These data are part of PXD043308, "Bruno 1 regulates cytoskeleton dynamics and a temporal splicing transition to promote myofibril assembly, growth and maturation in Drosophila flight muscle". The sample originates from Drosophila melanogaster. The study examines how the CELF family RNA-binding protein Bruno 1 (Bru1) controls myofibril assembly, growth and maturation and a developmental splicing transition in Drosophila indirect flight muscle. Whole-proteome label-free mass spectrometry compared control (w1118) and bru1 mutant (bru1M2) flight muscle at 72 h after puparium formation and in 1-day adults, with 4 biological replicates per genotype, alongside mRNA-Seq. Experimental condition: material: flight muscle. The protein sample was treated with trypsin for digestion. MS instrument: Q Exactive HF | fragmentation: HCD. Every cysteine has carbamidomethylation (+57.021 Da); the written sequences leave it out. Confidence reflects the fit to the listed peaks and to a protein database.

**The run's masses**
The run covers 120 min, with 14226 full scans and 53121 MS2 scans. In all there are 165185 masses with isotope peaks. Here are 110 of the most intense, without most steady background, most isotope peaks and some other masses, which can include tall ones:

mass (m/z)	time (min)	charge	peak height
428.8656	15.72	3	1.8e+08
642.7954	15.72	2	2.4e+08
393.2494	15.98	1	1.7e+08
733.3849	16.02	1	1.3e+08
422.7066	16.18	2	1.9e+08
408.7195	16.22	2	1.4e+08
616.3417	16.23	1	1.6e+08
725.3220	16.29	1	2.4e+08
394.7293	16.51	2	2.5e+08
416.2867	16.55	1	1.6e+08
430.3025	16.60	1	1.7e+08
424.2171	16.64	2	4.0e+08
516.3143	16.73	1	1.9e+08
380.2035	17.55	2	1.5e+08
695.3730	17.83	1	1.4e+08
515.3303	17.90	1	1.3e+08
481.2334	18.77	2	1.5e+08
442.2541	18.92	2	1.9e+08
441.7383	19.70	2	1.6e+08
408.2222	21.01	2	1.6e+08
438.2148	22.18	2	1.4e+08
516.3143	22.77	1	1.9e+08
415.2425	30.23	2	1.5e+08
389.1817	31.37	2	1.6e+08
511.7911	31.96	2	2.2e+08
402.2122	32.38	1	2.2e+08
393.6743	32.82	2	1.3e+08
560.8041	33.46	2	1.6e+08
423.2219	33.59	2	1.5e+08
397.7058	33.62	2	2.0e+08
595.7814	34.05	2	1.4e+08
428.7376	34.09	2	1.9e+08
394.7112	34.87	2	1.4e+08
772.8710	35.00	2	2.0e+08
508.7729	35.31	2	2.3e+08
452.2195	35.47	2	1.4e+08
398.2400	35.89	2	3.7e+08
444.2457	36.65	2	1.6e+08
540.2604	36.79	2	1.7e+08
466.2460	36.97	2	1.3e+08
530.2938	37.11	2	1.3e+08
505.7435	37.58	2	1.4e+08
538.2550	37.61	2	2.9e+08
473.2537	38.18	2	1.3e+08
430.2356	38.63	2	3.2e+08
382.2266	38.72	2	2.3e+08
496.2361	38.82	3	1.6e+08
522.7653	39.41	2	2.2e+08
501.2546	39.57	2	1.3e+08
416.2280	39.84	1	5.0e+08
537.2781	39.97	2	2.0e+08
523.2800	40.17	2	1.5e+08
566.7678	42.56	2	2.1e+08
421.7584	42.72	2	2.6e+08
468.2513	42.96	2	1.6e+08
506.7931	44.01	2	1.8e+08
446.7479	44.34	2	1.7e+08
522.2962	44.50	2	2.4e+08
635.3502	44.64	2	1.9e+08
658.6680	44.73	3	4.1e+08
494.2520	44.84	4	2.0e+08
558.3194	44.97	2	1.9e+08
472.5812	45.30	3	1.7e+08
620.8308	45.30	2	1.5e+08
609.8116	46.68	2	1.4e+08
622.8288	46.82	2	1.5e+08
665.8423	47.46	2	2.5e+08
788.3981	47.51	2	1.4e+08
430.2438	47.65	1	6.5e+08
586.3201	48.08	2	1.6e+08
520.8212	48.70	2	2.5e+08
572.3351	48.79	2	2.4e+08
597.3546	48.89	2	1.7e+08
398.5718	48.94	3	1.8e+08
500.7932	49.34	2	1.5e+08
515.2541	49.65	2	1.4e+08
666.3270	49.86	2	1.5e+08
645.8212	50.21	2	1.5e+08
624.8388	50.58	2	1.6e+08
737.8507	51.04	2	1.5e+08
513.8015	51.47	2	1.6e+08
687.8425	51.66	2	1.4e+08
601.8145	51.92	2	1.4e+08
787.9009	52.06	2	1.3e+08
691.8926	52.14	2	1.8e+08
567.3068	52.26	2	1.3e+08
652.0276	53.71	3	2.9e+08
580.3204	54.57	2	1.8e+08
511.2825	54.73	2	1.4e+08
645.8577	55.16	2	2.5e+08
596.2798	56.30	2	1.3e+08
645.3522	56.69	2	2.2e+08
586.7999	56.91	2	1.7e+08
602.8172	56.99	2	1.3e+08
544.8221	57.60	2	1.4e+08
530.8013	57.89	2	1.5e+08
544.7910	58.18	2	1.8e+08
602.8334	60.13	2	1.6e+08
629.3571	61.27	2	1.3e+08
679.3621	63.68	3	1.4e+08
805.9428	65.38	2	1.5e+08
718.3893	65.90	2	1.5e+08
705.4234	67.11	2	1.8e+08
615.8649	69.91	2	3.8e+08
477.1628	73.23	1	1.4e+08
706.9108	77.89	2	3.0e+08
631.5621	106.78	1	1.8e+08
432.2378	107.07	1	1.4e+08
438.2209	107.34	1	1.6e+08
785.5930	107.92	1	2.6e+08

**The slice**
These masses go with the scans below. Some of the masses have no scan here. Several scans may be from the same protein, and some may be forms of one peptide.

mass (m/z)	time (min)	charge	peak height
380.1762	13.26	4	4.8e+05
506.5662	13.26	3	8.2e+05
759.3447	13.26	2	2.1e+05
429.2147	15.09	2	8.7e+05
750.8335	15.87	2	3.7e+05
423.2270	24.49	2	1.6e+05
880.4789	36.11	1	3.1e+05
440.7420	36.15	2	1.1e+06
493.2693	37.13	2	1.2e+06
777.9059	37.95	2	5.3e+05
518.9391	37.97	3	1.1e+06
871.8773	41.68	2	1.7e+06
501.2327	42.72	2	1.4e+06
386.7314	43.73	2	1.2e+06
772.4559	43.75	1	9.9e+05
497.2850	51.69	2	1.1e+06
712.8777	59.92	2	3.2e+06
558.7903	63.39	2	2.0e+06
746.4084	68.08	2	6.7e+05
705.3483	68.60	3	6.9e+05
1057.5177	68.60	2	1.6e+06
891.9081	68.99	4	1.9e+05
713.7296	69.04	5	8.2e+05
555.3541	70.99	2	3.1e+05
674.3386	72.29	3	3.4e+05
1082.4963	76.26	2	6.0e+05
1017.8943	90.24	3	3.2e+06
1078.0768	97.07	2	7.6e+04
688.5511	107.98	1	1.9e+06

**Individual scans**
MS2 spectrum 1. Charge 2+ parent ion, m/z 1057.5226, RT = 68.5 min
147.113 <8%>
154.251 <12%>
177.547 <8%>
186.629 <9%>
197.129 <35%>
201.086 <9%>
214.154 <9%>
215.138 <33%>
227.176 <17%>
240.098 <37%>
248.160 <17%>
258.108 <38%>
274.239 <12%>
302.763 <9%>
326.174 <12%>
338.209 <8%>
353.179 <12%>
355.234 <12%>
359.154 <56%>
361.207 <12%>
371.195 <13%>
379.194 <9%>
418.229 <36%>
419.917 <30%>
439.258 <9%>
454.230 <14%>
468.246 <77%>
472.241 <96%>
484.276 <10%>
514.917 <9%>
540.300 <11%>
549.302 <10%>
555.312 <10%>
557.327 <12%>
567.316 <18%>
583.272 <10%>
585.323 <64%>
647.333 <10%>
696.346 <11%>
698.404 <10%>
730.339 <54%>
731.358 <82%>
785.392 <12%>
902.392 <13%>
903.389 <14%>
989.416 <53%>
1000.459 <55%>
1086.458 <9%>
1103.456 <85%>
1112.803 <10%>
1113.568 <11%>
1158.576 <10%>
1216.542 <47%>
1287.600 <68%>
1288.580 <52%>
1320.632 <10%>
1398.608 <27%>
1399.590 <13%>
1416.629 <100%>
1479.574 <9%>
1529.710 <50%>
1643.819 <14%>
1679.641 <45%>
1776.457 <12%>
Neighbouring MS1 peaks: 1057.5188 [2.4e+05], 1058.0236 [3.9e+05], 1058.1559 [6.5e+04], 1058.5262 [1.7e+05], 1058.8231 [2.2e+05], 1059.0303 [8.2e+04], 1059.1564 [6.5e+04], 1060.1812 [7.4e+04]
Fragment ions: [(147.113, "y1+ +K"), (248.160, "y2+ +T"), (468.246, "y4+ +GY"), (583.272, "y5+ +D"), (730.339, "y6+ +F"), (902.392, "y8+ +GD"), (989.416, "y9+ +S"), (1103.456, "y10+ +N"), (1216.542, "y11+ +I"), (1287.600, "y12+ +A"), (1416.629, "y13+ +E"), (1529.710, "y14+ +I"), (215.138, "b2+ +IT"), (472.241, "b4+ +EQ"), (585.323, "b5+ +L"), (698.404, "b6+ +I"), (1398.608, "y13-H2O+"), (1399.590, "y13-NH3+"), (197.129, "b2-H2O+"), (326.174, "b3-H2O+"), (454.230, "b4-H2O+"), (567.316, "b5-H2O+"), (557.327, "a5+"), (201.086, "internal EA"), (227.176, "internal LI"), (240.098, "internal EQ-H2O"), (258.108, "internal EQ"), (353.179, "internal EQL-H2O"), (355.234, "internal QLI"), (359.154, "internal TEQ"), (371.195, "internal EQL"), (484.276, "internal EQLI"), (903.389, "y8+ M+1")]
Putative peptide: ITEQLIEAINSGDFDGYTK
Conf.: 99%

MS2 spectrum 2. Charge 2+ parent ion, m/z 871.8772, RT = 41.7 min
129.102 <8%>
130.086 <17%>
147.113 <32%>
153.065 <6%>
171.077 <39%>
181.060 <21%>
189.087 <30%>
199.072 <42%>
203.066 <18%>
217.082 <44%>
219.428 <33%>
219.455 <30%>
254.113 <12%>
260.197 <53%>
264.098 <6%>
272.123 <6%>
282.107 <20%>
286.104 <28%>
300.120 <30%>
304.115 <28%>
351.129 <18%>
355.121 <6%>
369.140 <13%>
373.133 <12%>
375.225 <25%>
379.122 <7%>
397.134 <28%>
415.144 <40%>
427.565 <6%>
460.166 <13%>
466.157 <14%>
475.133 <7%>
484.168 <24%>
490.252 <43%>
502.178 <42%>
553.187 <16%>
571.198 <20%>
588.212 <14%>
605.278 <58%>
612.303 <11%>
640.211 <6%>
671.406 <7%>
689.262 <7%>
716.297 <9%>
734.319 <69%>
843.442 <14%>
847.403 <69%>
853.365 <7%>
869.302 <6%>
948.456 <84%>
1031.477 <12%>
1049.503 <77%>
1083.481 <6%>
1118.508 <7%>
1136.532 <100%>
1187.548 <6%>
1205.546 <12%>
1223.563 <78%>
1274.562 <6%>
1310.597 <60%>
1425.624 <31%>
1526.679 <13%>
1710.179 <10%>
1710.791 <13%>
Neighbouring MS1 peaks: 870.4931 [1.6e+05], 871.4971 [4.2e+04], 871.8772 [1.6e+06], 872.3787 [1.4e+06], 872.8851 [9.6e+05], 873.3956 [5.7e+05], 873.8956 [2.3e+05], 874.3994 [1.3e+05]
Fragment ions: [(147.113, "y1+ +K"), (260.197, "y2+ +I"), (375.225, "y3+ +D"), (490.252, "y4+ +D"), (605.278, "y5+ +D"), (734.319, "y6+ +E"), (847.403, "y7+ +L"), (948.456, "y8+ +T"), (1049.503, "y9+ +T"), (1136.532, "y10+ +S"), (1223.563, "y11+ +S"), (1310.597, "y12+ +S"), (1425.624, "y13+ +D"), (1526.679, "y14+ +T"), (217.082, "b2+ +ES"), (129.102, "y1-H2O+"), (130.086, "y1-NH3+"), (1205.546, "y11-H2O+"), (199.072, "b2-H2O+"), (300.120, "b3-H2O+"), (415.144, "b4-H2O+"), (502.178, "b5-H2O+"), (189.087, "a2+"), (203.066, "internal DS"), (286.104, "internal STD-H2O"), (304.115, "internal STD"), (475.133, "internal EDDD")]
Putative peptide: ESTDSSSTTLEDDDIK
Conf.: 99%

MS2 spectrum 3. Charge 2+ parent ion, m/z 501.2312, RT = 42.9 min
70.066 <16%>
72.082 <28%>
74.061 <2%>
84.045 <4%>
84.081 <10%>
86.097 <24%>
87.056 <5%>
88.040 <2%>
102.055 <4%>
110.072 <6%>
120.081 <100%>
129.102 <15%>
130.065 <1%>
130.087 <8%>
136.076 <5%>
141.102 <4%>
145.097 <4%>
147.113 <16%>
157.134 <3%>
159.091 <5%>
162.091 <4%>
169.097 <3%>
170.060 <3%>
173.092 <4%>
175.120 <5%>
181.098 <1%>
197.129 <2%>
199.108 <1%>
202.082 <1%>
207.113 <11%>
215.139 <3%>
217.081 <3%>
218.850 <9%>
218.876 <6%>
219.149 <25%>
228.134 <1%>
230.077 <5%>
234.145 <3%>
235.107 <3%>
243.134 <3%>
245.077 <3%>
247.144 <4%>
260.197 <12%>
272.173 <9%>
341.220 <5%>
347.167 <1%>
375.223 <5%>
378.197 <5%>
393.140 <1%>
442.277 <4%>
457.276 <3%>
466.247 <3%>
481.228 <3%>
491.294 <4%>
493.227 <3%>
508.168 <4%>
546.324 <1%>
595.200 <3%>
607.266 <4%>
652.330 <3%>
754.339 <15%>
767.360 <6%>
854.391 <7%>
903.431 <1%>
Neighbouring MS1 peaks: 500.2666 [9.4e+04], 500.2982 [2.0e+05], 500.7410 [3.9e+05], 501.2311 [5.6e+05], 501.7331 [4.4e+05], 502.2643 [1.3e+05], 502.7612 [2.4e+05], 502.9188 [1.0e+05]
Fragment ions: [(147.113, "y1+ +K"), (260.197, "y2+ +I"), (375.223, "y3+ +D"), (652.330, "y5+ +NY"), (767.360, "y6+ +D"), (854.391, "y7+ +S"), (235.107, "b2+ +FS"), (129.102, "y1-H2O+"), (130.087, "y1-NH3+"), (207.113, "a2+"), (202.082, "internal DN-CO"), (230.077, "internal DN"), (393.140, "internal DNY"), (508.168, "internal DNYD"), (84.081, "imm(K-NH3)"), (86.097, "imm(L/I)"), (87.056, "imm(N)"), (88.040, "imm(D)"), (120.081, "imm(F)"), (136.076, "imm(Y)")]
Putative peptide: FSDNYDIK
Conf.: 99%

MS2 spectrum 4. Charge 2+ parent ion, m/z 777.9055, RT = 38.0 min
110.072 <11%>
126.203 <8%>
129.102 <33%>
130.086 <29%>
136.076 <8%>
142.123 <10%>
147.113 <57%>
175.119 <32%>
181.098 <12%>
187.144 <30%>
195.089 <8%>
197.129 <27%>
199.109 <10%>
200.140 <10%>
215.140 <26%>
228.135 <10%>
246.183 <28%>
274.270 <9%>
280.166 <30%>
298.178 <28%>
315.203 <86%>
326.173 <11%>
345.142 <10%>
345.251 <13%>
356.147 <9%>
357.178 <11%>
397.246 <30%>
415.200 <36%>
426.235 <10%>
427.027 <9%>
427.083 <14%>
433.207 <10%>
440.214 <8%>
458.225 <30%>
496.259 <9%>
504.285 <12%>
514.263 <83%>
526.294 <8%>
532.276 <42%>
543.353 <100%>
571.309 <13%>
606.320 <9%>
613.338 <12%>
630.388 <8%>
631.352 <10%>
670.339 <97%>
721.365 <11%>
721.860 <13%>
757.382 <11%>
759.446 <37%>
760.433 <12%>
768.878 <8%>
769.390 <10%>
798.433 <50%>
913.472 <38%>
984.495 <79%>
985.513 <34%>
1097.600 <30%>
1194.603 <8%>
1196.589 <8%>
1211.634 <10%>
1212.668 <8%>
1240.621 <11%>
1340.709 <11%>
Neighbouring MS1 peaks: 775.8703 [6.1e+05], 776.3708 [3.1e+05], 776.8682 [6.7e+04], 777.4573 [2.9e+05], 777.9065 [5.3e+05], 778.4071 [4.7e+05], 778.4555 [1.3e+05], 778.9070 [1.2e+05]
Fragment ions: [(147.113, "y1+ +K"), (315.203, "y3+ +PA"), (670.339, "y6+ +PEE"), (798.433, "y7+ +K"), (913.472, "y8+ +D"), (984.495, "y9+ +A"), (1097.600, "y10+ +L"), (1211.634, "y11+ +N"), (606.320, "y11++"), (721.365, "y13++ +TE"), (215.140, "b2+ +LT"), (458.225, "b4+ +EN"), (571.309, "b5+ +L"), (757.382, "b7+ +AD"), (1240.621, "b11+"), (129.102, "y1-H2O+"), (130.086, "y1-NH3+"), (200.140, "y2-H2O+"), (298.178, "y3-NH3+"), (426.235, "y4-H2O+"), (1194.603, "y11-NH3+"), (197.129, "b2-H2O+"), (326.173, "b3-H2O+"), (440.214, "b4-H2O+"), (187.144, "a2+"), (769.390, "precursor-NH3++"), (228.135, "internal NL"), (345.142, "internal TEN"), (356.147, "internal PEE"), (357.178, "internal ENL")]
Putative peptide: LTENLADKPEEPAK
Conf.: 99%

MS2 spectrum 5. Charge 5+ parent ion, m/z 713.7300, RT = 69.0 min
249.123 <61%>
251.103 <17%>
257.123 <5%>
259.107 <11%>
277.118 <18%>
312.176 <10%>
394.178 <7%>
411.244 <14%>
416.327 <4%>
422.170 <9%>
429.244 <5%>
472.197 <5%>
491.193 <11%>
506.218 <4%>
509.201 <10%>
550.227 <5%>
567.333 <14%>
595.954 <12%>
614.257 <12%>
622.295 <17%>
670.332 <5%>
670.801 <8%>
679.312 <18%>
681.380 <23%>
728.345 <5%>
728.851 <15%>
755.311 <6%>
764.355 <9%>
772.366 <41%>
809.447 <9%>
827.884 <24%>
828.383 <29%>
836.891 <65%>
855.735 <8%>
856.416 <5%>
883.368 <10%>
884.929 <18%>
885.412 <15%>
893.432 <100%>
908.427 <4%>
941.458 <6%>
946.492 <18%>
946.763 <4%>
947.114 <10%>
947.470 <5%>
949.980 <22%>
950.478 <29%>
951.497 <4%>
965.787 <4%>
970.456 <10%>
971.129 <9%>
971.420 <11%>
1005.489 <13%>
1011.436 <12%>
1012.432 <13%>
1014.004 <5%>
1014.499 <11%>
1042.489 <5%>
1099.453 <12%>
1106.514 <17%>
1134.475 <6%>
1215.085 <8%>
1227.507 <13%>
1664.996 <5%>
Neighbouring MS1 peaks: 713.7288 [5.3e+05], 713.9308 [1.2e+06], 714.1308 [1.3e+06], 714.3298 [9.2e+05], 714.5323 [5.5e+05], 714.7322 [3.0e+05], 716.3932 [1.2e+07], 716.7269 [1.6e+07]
Fragment ions: [(312.176, "y2+ +HR"), (411.244, "y3+ +V"), (567.333, "y5+ +GV"), (681.380, "y6+ +N"), (809.447, "y7+ +Q"), (946.492, "y8+ +H"), (1106.514, "y9+ +C"), (622.295, "y10++ +H"), (679.312, "y11++ +N"), (728.851, "y12++ +V"), (772.366, "y13++ +S"), (836.891, "y14++ +E"), (893.432, "y15++ +L"), (595.954, "y15+++"), (949.980, "y16++ +I"), (1014.004, "y17++ +Q"), (855.735, "y21+++"), (908.427, "y23+++ +AS"), (946.763, "y24+++ +D"), (970.456, "y25+++ +A"), (1042.489, "y27+++ +SE"), (277.118, "b2+ +EF"), (1011.436, "b17++"), (670.801, "y11-NH3++"), (827.884, "y14-H2O++"), (828.383, "y14-NH3++"), (884.929, "y15-NH3++"), (941.458, "y16-NH3++"), (1005.489, "y17-NH3++"), (259.107, "b2-H2O+"), (422.170, "b3-H2O+"), (509.201, "b4-H2O+"), (249.123, "a2+"), (251.103, "internal YS"), (257.123, "internal QQ"), (950.478, "y16++ M+1"), (1014.499, "y17++ M+1")]
Putative peptide: EFYSEADASHCIQQILESVNHCHQNGVVHR
Conf.: 99%

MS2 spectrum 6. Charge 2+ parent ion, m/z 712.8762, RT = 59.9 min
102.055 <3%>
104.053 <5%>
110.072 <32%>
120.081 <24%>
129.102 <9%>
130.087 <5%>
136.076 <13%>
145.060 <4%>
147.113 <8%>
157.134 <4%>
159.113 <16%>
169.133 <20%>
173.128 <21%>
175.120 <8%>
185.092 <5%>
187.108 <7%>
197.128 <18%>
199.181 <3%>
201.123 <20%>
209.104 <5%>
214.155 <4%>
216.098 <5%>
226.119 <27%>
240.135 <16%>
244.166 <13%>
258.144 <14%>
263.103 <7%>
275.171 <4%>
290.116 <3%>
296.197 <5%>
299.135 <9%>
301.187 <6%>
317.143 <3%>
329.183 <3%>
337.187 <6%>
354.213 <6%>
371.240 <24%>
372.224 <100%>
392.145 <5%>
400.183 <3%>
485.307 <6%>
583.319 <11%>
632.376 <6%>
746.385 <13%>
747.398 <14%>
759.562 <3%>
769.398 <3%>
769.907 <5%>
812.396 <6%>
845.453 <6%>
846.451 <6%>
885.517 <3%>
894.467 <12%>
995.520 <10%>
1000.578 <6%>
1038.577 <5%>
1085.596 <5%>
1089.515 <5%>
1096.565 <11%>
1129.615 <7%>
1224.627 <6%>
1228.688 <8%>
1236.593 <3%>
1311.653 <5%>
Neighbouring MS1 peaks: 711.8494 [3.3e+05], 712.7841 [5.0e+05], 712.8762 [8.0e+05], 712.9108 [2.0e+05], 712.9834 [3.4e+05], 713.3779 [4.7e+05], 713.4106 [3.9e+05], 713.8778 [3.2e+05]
Fragment ions: [(147.113, "y1+ +K"), (275.171, "y2+ +Q"), (372.224, "y3+ +P"), (485.307, "y4+ +I"), (632.376, "y5+ +F"), (747.398, "y6+ +D"), (894.467, "y7+ +F"), (995.520, "y8+ +T"), (1096.565, "y9+ +T"), (1224.627, "y11+ +GA"), (1311.653, "y12+ +S"), (201.123, "b2+ +IS"), (258.144, "b3+ +G"), (329.183, "b4+ +A"), (129.102, "y1-H2O+"), (130.087, "y1-NH3+"), (354.213, "y3-H2O+"), (240.135, "b3-H2O+"), (173.128, "a2+"), (301.187, "a4+"), (145.060, "internal SG"), (216.098, "internal SGA"), (226.119, "internal PQ"), (263.103, "internal FD"), (317.143, "internal SGAT"), (120.081, "imm(F)")]
Putative peptide: ISGATTFDFIPQK
Conf.: 99%
Probably mixed in: SVFDEVYPDPVR/2 at m/z 711.85, with y1+ 175.120, b2+ 187.108, y3+ 371.240, y5+ 583.319, y6+ 746.385, y7+ 845.453, y9+ 1089.515, y10+ 1236.593

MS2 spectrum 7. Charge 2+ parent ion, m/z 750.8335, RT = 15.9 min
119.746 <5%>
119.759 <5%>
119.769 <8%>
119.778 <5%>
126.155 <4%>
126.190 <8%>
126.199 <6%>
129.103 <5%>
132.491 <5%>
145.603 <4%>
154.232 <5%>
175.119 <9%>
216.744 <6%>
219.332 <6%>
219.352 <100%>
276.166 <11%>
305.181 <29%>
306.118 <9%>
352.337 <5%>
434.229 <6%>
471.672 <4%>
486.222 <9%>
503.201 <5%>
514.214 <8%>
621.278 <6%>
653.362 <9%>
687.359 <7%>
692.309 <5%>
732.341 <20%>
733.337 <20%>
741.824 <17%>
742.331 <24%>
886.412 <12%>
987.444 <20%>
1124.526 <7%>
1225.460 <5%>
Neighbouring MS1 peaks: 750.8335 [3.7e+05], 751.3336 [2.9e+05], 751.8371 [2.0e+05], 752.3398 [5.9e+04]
Fragment ions: [(175.119, "y1+ +R"), (276.166, "y2+ +T"), (621.278, "y5+ +SEE"), (886.412, "y7+ +HQ"), (987.444, "y8+ +T"), (306.118, "b3+ +(pyro)-QGH"), (514.214, "b5+ +AH"), (486.222, "a5+"), (741.824, "precursor-H2O++"), (742.331, "precursor-H2O++ M+1")]
Putative peptide: (pyro)-QGHAHTHQSEETR
Conf.: 99%

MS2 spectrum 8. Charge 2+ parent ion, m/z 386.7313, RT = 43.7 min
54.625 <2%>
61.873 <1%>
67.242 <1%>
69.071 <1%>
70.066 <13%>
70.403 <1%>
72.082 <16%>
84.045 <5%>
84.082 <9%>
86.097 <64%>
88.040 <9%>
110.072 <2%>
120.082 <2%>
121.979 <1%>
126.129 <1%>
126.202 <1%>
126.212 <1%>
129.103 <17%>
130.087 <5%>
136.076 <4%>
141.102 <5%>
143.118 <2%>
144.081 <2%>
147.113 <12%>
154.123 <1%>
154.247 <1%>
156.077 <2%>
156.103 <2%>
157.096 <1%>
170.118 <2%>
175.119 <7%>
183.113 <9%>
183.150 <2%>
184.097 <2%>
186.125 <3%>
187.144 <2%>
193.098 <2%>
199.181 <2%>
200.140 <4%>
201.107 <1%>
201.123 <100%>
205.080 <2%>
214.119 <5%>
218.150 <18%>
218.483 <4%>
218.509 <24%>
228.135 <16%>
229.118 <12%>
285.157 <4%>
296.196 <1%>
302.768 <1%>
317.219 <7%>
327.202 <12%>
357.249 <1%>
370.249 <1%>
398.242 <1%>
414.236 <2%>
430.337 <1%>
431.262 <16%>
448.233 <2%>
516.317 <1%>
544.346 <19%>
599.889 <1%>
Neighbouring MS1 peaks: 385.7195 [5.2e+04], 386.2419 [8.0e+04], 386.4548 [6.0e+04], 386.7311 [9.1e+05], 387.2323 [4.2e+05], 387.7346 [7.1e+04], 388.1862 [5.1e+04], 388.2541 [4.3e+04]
Fragment ions: [(147.113, "y1+ +K"), (218.150, "y2+ +A"), (317.219, "y3+ +V"), (431.262, "y4+ +N"), (544.346, "y5+ +I"), (229.118, "b2+ +DL"), (129.103, "y1-H2O+"), (130.087, "y1-NH3+"), (200.140, "y2-H2O+"), (414.236, "y4-NH3+"), (88.040, "a1+"), (201.123, "a2+"), (186.125, "internal NV-CO"), (214.119, "internal NV"), (228.135, "internal IN"), (285.157, "internal NVA"), (327.202, "internal INV"), (398.242, "internal INVA"), (72.082, "imm(V)"), (84.082, "imm(K-NH3)"), (86.097, "imm(L/I)")]
Putative peptide: DLINVAK
Conf.: 98%

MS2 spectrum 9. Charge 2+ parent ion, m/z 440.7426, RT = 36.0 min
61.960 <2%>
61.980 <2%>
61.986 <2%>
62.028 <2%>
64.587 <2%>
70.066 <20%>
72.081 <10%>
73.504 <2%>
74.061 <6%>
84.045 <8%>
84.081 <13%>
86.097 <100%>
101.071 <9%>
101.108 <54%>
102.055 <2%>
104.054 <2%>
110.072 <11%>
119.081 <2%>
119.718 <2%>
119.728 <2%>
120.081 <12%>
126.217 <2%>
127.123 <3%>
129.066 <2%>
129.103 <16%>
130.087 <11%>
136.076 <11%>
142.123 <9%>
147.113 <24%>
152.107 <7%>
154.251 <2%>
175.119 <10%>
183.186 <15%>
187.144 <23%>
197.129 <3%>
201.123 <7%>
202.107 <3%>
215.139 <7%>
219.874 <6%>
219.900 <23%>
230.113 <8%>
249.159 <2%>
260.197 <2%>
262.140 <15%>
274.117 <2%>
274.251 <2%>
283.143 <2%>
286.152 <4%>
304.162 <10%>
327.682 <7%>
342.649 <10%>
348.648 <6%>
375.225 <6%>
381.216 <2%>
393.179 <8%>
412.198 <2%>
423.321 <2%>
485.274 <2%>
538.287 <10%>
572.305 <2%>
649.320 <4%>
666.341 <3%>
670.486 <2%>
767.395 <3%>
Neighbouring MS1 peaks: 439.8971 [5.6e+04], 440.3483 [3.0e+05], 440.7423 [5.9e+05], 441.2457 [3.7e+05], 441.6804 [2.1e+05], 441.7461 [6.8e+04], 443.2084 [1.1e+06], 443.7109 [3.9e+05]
Fragment ions: [(147.113, "y1+ +K"), (262.140, "y2+ +D"), (375.225, "y3+ +I"), (538.287, "y4+ +Y"), (666.341, "y5+ +Q"), (767.395, "y6+ +T"), (215.139, "b2+ +LT"), (129.103, "y1-H2O+"), (130.087, "y1-NH3+"), (649.320, "y5-NH3+"), (197.129, "b2-H2O+"), (187.144, "a2+"), (393.179, "internal TQY"), (74.061, "imm(T)"), (84.045, "imm(Q-NH3)"), (84.081, "imm(K-NH3)"), (86.097, "imm(L/I)"), (101.071, "imm(Q)"), (101.108, "imm(K)"), (136.076, "imm(Y)")]
Putative peptide: LTQYIDK
Conf.: 99%

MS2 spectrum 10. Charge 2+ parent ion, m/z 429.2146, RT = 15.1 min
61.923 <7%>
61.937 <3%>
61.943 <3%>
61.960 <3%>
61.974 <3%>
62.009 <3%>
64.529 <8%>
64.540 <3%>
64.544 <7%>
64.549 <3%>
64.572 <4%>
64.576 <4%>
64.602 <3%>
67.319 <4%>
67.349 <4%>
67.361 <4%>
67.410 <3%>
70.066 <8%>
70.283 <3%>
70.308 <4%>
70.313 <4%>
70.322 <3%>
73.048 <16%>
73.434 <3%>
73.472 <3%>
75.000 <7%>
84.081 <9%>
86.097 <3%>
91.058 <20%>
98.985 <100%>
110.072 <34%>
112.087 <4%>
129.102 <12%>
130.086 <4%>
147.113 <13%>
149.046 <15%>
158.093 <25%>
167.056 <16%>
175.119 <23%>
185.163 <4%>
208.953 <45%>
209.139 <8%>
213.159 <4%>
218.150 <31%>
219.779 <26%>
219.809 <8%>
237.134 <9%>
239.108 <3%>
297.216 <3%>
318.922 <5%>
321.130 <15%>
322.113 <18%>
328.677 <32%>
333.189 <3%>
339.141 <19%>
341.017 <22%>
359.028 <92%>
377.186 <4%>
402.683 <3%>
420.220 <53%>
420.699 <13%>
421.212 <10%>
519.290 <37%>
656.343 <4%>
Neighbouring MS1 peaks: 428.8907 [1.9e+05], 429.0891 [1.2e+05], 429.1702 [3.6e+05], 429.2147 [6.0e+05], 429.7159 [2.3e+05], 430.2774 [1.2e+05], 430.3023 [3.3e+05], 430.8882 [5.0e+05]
Fragment ions: [(175.119, "y1+ +R"), (333.189, "y3+ +AS"), (420.220, "y4+ +S"), (519.290, "y5+ +V"), (656.343, "y6+ +H"), (328.677, "y6++"), (339.141, "b3+ +SNH"), (158.093, "y1-NH3+"), (377.186, "y7-NH3++"), (321.130, "b3-H2O+"), (322.113, "b3-NH3+"), (420.699, "precursor-NH3++"), (110.072, "imm(H)"), (112.087, "imm(R-NH3)")]
Putative peptide: SNHVSASR
Conf.: 99%

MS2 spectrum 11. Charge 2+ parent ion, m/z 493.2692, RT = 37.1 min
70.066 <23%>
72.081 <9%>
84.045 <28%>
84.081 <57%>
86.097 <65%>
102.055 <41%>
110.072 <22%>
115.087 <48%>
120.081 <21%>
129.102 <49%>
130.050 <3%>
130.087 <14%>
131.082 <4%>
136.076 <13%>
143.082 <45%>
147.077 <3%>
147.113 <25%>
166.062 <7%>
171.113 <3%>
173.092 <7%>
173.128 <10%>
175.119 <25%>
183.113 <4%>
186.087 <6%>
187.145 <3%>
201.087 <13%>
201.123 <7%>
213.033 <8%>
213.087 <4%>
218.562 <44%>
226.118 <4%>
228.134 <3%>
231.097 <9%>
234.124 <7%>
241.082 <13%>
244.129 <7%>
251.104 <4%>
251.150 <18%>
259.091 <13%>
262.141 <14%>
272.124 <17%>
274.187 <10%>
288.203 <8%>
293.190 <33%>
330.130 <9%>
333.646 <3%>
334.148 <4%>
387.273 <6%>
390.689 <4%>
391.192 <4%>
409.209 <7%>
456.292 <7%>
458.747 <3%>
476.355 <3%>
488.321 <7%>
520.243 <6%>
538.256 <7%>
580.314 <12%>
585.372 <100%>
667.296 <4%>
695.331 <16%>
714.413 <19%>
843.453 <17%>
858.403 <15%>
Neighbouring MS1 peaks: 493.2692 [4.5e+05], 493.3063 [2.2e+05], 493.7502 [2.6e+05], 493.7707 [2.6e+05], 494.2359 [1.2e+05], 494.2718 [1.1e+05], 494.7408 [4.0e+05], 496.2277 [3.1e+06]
Fragment ions: [(175.119, "y1+ +R"), (274.187, "y2+ +V"), (387.273, "y3+ +I"), (488.321, "y4+ +T"), (585.372, "y5+ +P"), (293.190, "y5++"), (714.413, "y6+ +E"), (843.453, "y7+ +E"), (143.082, "b2+ +AA"), (272.124, "b3+ +E"), (115.087, "a2+"), (244.129, "a3+"), (173.092, "internal AE-CO"), (201.087, "internal AE"), (231.097, "internal EE-CO"), (241.082, "internal EE-H2O"), (259.091, "internal EE"), (330.130, "internal AEE"), (70.066, "imm(P)"), (72.081, "imm(V)"), (84.045, "imm(E-H2O)"), (86.097, "imm(L/I)"), (102.055, "imm(E)")]
Putative peptide: AAEEPTIVR
Conf.: 99%

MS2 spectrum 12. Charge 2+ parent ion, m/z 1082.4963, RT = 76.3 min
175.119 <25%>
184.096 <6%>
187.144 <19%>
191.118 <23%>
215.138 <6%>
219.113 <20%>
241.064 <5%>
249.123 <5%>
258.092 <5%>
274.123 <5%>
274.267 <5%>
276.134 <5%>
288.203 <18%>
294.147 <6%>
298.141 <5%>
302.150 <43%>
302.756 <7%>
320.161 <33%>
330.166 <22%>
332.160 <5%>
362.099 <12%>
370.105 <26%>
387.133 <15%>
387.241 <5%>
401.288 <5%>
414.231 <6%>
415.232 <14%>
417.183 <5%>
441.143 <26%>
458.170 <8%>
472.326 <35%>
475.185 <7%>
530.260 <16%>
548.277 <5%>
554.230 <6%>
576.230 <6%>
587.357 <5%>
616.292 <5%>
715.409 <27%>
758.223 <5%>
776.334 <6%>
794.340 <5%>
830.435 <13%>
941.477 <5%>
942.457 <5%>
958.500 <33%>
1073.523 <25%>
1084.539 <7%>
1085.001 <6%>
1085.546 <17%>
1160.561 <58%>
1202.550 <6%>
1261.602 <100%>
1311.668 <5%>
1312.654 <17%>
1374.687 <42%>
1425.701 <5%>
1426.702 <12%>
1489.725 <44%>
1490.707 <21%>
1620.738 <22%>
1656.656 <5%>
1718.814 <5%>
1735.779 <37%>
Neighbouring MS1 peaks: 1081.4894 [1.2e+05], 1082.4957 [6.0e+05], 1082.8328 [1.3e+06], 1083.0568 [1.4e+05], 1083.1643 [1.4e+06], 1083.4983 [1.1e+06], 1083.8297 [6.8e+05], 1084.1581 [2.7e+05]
Fragment ions: none made
Putative peptide: none found

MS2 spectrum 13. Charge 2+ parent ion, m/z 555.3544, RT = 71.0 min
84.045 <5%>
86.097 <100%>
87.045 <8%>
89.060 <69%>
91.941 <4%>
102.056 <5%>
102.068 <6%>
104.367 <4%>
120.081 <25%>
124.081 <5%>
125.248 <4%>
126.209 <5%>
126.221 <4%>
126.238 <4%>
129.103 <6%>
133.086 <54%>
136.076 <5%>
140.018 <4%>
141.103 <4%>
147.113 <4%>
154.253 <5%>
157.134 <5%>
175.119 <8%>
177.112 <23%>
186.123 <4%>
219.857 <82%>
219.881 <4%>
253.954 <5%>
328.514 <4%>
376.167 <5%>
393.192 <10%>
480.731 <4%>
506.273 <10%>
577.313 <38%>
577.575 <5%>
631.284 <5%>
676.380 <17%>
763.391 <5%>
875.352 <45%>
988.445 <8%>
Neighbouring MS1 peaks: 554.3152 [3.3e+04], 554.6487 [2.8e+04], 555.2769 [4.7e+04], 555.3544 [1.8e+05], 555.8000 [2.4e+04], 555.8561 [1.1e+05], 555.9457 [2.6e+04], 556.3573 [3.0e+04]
Fragment ions: none made
Putative peptide: no confident match

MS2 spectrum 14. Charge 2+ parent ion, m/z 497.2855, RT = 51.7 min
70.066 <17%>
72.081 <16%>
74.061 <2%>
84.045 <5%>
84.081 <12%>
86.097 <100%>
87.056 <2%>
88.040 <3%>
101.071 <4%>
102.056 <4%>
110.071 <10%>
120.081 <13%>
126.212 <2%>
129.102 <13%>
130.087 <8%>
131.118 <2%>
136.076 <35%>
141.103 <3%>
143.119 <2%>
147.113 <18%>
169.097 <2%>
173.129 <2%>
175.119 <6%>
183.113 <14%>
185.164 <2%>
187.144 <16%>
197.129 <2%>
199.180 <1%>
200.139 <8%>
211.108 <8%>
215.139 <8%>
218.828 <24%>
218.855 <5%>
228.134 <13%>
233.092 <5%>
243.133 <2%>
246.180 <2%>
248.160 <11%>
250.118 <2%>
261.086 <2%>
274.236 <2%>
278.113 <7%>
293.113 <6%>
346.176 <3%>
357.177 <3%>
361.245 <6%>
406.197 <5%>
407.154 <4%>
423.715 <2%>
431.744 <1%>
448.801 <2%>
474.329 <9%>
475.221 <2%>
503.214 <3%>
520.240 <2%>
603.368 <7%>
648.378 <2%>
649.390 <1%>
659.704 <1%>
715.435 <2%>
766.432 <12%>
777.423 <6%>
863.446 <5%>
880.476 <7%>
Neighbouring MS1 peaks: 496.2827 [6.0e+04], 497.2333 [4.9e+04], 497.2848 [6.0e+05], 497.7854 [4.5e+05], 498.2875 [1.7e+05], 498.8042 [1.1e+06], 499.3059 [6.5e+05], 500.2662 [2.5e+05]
Fragment ions: [(147.113, "y1+ +K"), (248.160, "y2+ +T"), (361.245, "y3+ +L"), (474.329, "y4+ +L"), (603.368, "y5+ +E"), (766.432, "y6+ +Y"), (880.476, "y7+ +N"), (228.134, "b2+ +LN"), (520.240, "b4+ +YE"), (129.102, "y1-H2O+"), (130.087, "y1-NH3+"), (863.446, "y7-NH3+"), (211.108, "b2-NH3+"), (503.214, "b4-NH3+"), (200.139, "a2+"), (187.144, "internal LT-CO"), (197.129, "internal LT-H2O"), (215.139, "internal LT"), (243.133, "internal EL"), (250.118, "internal NY-CO"), (278.113, "internal NY"), (293.113, "internal YE"), (406.197, "internal YEL"), (407.154, "internal NYE"), (74.061, "imm(T)"), (84.045, "imm(E-H2O)"), (84.081, "imm(K-NH3)"), (86.097, "imm(L/I)"), (87.056, "imm(N)"), (102.056, "imm(E)"), (136.076, "imm(Y)")]
Putative peptide: LNYELLTK
Conf.: 99%

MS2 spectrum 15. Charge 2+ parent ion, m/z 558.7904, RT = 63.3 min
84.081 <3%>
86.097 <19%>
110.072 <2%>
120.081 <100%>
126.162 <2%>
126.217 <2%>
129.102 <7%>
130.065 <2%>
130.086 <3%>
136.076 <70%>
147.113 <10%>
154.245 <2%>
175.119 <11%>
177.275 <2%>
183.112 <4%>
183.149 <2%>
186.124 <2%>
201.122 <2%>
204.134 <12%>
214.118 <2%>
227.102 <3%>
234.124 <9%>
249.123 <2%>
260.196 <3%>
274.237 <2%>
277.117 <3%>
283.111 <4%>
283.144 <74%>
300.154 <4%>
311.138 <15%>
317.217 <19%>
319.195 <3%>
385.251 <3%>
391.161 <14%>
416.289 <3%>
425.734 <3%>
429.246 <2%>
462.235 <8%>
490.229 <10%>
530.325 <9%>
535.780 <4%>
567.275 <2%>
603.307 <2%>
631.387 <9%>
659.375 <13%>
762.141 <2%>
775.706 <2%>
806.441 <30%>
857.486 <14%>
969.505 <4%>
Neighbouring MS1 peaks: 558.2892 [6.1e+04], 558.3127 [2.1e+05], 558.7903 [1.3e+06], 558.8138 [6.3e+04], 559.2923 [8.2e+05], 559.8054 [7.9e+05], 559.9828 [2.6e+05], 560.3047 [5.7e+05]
Fragment ions: [(147.113, "y1+ +K"), (204.134, "y2+ +G"), (317.217, "y3+ +L"), (416.289, "y4+ +V"), (530.325, "y5+ +N"), (659.375, "y6+ +E"), (806.441, "y7+ +F"), (969.505, "y8+ +Y"), (311.138, "b2+ +FY"), (129.102, "y1-H2O+"), (130.086, "y1-NH3+"), (186.124, "y2-H2O+"), (283.144, "a2+"), (214.118, "internal NV"), (249.123, "internal FE-CO"), (277.117, "internal FE"), (391.161, "internal FEN"), (490.229, "internal FENV"), (84.081, "imm(K-NH3)"), (86.097, "imm(L/I)"), (120.081, "imm(F)"), (136.076, "imm(Y)")]
Putative peptide: FYFENVLGK
Conf.: 99%

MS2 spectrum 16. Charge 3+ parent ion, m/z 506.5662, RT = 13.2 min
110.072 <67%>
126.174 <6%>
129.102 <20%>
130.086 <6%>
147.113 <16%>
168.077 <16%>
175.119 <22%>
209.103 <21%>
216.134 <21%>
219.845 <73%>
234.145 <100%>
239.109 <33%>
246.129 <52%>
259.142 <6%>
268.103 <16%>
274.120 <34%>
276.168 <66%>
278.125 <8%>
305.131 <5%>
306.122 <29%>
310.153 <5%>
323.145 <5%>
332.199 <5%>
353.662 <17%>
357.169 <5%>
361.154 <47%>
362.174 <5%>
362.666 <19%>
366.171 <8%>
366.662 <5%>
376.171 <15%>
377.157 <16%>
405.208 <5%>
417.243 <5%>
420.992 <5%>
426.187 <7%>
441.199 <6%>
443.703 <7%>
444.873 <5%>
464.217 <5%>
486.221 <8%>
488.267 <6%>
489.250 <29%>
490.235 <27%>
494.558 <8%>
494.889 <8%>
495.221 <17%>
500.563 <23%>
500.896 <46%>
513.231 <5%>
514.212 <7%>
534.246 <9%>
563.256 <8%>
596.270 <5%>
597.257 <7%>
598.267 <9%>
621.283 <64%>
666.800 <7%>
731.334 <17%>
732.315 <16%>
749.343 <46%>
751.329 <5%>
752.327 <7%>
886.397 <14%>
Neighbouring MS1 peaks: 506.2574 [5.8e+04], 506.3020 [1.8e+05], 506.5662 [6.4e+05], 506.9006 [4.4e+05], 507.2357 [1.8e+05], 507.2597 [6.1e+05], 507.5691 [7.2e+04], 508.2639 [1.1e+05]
Relative to scan 7, this peptide measures about 17.02 Da heavier. Shared peaks include scan 7's y1+, y2+, y5+ and y7+. Moved by the same mass: scan 7's b3+ to 323.145.
Fragment ions: [(175.119, "y1+ +R"), (276.168, "y2+ +T"), (405.208, "y3+ +E"), (534.246, "y4+ +E"), (621.283, "y5+ +S"), (749.343, "y6+ +Q"), (886.397, "y7+ +H"), (443.703, "y7++"), (598.267, "y10++ +AHT"), (666.800, "y11++ +H"), (444.873, "y11+++"), (323.145, "b3+ +QGH"), (259.142, "y2-NH3+"), (731.334, "y6-H2O+"), (732.315, "y6-NH3+"), (366.171, "y6-H2O++"), (366.662, "y6-NH3++"), (168.077, "b2-H2O+"), (305.131, "b3-H2O+"), (306.122, "b3-NH3+"), (376.171, "b4-H2O+"), (377.157, "b4-NH3+"), (513.231, "b5-H2O+"), (514.212, "b5-NH3+"), (751.329, "b7-H2O+"), (752.327, "b7-NH3+"), (500.563, "precursor-H2O+++"), (500.896, "precursor-NH3+++"), (209.103, "internal HA"), (110.072, "imm(H)")]
Putative peptide: QGHAHTHQSEETR
Conf.: 99%

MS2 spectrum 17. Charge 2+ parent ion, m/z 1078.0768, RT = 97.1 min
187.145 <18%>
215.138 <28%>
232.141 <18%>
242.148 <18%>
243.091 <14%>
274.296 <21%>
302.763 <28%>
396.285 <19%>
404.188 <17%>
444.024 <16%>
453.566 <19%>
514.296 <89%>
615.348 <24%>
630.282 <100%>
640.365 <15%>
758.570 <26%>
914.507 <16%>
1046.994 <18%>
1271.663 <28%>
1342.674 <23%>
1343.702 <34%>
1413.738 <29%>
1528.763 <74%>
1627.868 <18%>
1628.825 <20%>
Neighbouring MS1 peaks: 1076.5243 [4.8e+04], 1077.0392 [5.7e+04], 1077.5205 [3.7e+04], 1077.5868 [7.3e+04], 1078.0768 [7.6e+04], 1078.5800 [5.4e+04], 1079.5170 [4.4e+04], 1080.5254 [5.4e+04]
Fragment ions: [(514.296, "y4+"), (615.348, "y5+ +T"), (914.507, "y7+ +IW"), (1271.663, "y10+ +LDE"), (1413.738, "y12+ +AA"), (1528.763, "y13+ +D"), (215.138, "b2+ +TL"), (187.145, "a2+"), (242.148, "internal LQ")]
Putative peptide: TLLQAVDAALDEIWTPELR selected as M+1
Conf.: 90%

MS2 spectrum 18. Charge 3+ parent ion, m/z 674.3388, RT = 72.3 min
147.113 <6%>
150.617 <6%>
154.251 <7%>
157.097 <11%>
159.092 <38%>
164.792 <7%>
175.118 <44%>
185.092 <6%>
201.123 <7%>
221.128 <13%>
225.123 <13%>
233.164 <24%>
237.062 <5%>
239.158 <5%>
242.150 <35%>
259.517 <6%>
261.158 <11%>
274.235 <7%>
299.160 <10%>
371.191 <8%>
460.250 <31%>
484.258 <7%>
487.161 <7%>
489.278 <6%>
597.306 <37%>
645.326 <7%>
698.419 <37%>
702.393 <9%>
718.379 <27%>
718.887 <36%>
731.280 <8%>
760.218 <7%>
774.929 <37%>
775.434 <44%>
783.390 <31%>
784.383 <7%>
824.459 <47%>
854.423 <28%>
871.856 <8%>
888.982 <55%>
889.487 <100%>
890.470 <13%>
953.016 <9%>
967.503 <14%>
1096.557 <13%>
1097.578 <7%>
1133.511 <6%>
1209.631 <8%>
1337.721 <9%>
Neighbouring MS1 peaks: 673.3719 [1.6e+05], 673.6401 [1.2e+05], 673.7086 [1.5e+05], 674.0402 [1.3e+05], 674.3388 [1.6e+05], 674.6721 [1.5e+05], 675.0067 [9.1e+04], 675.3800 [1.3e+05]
Fragment ions: [(175.118, "y1+ +R"), (460.250, "y4+ +GLD"), (597.306, "y5+ +H"), (299.160, "y5++"), (783.390, "y6+ +W"), (854.423, "y7+ +A"), (967.503, "y8+ +L"), (484.258, "y8++"), (1096.557, "y9+ +E"), (1209.631, "y10+ +L"), (645.326, "y17+++"), (185.092, "b2+ +SP"), (157.097, "a2+"), (371.191, "internal QLE"), (159.092, "imm(W)")]
Putative peptide: SPGGAWQQLELAWHGLDR
Conf.: 99%

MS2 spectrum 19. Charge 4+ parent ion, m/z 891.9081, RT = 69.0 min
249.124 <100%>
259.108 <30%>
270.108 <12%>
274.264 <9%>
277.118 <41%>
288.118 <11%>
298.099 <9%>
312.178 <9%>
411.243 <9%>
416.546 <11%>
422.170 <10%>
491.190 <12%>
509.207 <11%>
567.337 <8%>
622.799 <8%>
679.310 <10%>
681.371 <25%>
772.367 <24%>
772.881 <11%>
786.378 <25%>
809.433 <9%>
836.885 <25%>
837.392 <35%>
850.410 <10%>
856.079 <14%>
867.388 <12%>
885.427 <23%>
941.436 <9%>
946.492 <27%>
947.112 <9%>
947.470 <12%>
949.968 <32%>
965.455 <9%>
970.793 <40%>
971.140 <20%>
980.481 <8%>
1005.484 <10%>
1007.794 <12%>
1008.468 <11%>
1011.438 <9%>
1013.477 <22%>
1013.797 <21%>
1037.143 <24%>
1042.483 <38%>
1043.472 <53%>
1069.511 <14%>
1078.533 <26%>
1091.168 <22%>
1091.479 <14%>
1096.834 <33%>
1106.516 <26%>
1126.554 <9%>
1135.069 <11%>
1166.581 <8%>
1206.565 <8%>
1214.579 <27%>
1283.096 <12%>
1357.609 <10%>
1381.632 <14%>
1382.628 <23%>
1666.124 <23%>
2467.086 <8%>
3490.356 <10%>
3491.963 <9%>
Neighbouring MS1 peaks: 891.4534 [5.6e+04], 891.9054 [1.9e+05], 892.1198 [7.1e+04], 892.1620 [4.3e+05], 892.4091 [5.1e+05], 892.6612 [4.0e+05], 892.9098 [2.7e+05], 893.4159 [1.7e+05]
The same neutral mass as scan 5, in a different charge state and at about the same time. The peaks in common include scan 5's y7+, y8+, y9+, y11++, y13++, y14++, y16++ and y27+++.
Fragment ions: [(312.178, "y2+ +HR"), (411.243, "y3+ +V"), (567.337, "y5+ +GV"), (681.371, "y6+ +N"), (809.433, "y7+ +Q"), (946.492, "y8+ +H"), (1106.516, "y9+ +C"), (1357.609, "y11+ +NH"), (679.310, "y11++"), (772.367, "y13++ +SV"), (836.885, "y14++ +E"), (949.968, "y16++ +IL"), (1214.579, "y20++"), (1283.096, "y21++ +H"), (1013.477, "y26+++"), (1042.483, "y27+++ +S"), (1096.834, "y28+++ +Y"), (277.118, "b2+ +EF"), (1011.438, "b17++"), (1005.484, "y17-NH3++"), (1069.511, "y18-NH3++"), (259.108, "b2-H2O+"), (422.170, "b3-H2O+"), (509.207, "b4-H2O+"), (249.124, "a2+"), (270.108, "internal SEA-H2O"), (288.118, "internal SEA"), (837.392, "y14++ M+1")]
Putative peptide: EFYSEADASHCIQQILESVNHCHQNGVVHR
Conf.: 99%

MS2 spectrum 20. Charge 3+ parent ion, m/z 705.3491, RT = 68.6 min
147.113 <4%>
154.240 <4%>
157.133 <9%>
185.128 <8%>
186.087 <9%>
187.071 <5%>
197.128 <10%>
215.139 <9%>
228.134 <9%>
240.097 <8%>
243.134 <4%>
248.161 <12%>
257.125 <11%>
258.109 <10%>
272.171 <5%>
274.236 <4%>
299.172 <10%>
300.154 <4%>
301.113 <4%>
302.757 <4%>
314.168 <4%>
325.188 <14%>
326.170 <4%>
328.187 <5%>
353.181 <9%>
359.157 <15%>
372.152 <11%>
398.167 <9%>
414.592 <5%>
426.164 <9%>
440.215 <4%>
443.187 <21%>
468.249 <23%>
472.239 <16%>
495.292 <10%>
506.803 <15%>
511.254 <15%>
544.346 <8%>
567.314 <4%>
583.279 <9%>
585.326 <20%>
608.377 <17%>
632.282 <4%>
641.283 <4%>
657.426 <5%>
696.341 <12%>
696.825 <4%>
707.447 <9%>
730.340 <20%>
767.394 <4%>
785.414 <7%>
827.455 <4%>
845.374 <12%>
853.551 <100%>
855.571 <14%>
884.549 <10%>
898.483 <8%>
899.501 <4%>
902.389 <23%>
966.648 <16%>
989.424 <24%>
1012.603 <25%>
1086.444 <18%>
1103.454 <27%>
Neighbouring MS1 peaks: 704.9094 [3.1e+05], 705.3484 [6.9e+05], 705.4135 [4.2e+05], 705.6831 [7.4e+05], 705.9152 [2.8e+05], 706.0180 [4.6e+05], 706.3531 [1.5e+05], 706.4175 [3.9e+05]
Same neutral mass as scan 1, in a different charge state and at about the same time. The peaks in common include scan 1's y1+, y2+, y4+, y5+, y6+, y8+, y9+ and y10+.
Fragment ions: [(147.113, "y1+ +K"), (248.161, "y2+ +T"), (468.249, "y4+ +GY"), (583.279, "y5+ +D"), (730.340, "y6+ +F"), (845.374, "y7+ +D"), (902.389, "y8+ +G"), (989.424, "y9+ +S"), (1103.454, "y10+ +N"), (215.139, "b2+ +IT"), (472.239, "b4+ +EQ"), (585.326, "b5+ +L"), (827.455, "b7+ +IE"), (898.483, "b8+ +A"), (443.187, "y8-NH3++"), (1086.444, "y10-NH3+"), (197.128, "b2-H2O+"), (326.170, "b3-H2O+"), (567.314, "b5-H2O+"), (299.172, "internal AIN"), (359.157, "internal TEQ")]
Putative peptide: ITEQLIEAINSGDFDGYTK
Conf.: 99%

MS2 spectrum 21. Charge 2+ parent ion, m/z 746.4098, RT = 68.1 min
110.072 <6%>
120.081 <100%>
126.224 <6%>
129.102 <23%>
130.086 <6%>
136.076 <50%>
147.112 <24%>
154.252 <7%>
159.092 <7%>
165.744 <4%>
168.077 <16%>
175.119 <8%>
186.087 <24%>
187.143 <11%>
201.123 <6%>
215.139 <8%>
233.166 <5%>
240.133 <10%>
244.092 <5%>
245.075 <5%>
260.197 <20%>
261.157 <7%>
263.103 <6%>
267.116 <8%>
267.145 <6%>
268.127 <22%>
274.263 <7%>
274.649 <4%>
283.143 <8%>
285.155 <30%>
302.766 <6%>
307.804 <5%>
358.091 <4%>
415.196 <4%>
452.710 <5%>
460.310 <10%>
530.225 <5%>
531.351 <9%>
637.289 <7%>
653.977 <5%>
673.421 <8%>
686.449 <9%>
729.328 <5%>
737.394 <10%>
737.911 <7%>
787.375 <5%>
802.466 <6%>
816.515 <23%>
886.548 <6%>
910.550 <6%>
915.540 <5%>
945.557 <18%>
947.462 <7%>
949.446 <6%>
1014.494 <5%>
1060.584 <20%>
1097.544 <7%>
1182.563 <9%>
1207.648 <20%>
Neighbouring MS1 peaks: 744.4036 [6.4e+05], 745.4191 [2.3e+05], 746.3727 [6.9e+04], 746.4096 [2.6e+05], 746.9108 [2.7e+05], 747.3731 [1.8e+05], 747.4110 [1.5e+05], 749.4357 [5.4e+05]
Fragment ions: [(147.112, "y1+ +K"), (260.197, "y2+ +L"), (460.310, "y4+ +TV"), (531.351, "y5+ +A"), (816.515, "y8+ +ATI"), (945.557, "y9+ +E"), (1060.584, "y10+ +D"), (1207.648, "y11+ +F"), (186.087, "b2+ +QG"), (285.155, "b3+ +V"), (129.102, "y1-H2O+"), (130.086, "y1-NH3+"), (168.077, "b2-H2O+"), (267.145, "b3-H2O+"), (268.127, "b3-NH3+"), (415.196, "b4-NH3+"), (530.225, "b5-NH3+"), (1014.494, "b10-H2O+"), (737.394, "precursor-H2O++"), (187.143, "internal TI-CO"), (201.123, "internal TV"), (215.139, "internal TI"), (245.075, "internal DE"), (263.103, "internal FD"), (120.081, "imm(F)")]
Putative peptide: QGVFDEATIATVLK
Conf.: 99%

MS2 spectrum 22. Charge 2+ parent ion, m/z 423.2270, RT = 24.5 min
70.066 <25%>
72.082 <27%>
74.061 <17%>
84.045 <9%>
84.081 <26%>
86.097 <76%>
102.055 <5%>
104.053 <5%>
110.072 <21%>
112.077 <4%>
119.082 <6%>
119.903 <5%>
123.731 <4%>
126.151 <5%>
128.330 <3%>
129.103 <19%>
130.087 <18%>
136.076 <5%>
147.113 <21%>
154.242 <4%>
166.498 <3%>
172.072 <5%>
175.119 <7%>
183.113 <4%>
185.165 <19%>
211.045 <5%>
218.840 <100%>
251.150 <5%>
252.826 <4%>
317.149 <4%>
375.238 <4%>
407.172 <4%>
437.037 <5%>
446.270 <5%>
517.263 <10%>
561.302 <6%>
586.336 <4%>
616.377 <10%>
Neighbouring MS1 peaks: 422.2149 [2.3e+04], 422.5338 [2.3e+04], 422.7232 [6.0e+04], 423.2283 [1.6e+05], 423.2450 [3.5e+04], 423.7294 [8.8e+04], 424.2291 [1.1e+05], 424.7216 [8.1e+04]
Fragment ions: none made
Putative peptide: unknown

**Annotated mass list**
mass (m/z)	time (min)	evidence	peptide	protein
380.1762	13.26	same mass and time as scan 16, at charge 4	QGHAHTHQSEETR	CaMKII
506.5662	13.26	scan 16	QGHAHTHQSEETR	CaMKII
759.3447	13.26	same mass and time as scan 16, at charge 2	QGHAHTHQSEETR	CaMKII
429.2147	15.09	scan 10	SNHVSASR	Tsp42Ep
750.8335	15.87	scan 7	(pyro)-QGHAHTHQSEETR	CaMKII
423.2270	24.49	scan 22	unassigned	-
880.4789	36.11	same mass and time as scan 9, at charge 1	LTQYIDK	CaMKII
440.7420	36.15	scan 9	LTQYIDK	CaMKII
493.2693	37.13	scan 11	AAEEPTIVR	Lcp65Ag1
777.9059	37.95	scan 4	LTENLADKPEEPAK	RE40914p (Q8SXS0)
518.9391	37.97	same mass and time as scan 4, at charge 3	LTENLADKPEEPAK	RE40914p (Q8SXS0)
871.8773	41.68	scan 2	ESTDSSSTTLEDDDIK	CaMKII
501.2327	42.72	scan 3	FSDNYDIK	CaMKII
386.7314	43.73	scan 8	DLINVAK	Fib
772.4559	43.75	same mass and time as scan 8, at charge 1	DLINVAK	Fib
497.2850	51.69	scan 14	LNYELLTK	RE40914p (Q8SXS0)
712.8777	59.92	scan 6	ISGATTFDFIPQK	CaMKII
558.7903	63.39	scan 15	FYFENVLGK	CaMKII
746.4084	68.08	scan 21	QGVFDEATIATVLK	fray
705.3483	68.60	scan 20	ITEQLIEAINSGDFDGYTK	CaMKII
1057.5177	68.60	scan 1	ITEQLIEAINSGDFDGYTK	CaMKII
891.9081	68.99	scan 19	EFYSEADASHCIQQILESVNHCHQNGVVHR	CaMKII
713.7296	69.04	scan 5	EFYSEADASHCIQQILESVNHCHQNGVVHR	CaMKII
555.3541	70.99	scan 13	unassigned	-
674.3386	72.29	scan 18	SPGGAWQQLELAWHGLDR	Tsp42Ep
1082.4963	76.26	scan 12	unassigned	-
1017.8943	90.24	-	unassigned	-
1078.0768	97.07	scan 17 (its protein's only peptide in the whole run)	TLLQAVDAALDEIWTPELR selected as M+1	Elp1 (rests on one peptide)
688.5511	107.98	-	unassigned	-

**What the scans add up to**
- Scans 1, 2, 3, 5, 6, 7, 9, 15, 16, 19 and 20: 8 peptides of Calcium/calmodulin-dependent protein kinase type II alpha chain (CaMKII, Q00168). These scans cover residues 10-17, 106-135, 331-346, 396-414, 440-448, 477-496 and 518-530 of its 530 residues.
- Scans 4 and 14: 2 peptides of RE40914p (Dmel\CG7071, Q8SXS0). These scans cover residues 67-88 of its 302 residues.
- Scans 10 and 18: 2 peptides of Tetraspanin 42Ep, isoform A (Tsp42Ep, A1Z6U7). These scans cover residues 104-121 and 236-243 of its 250 residues.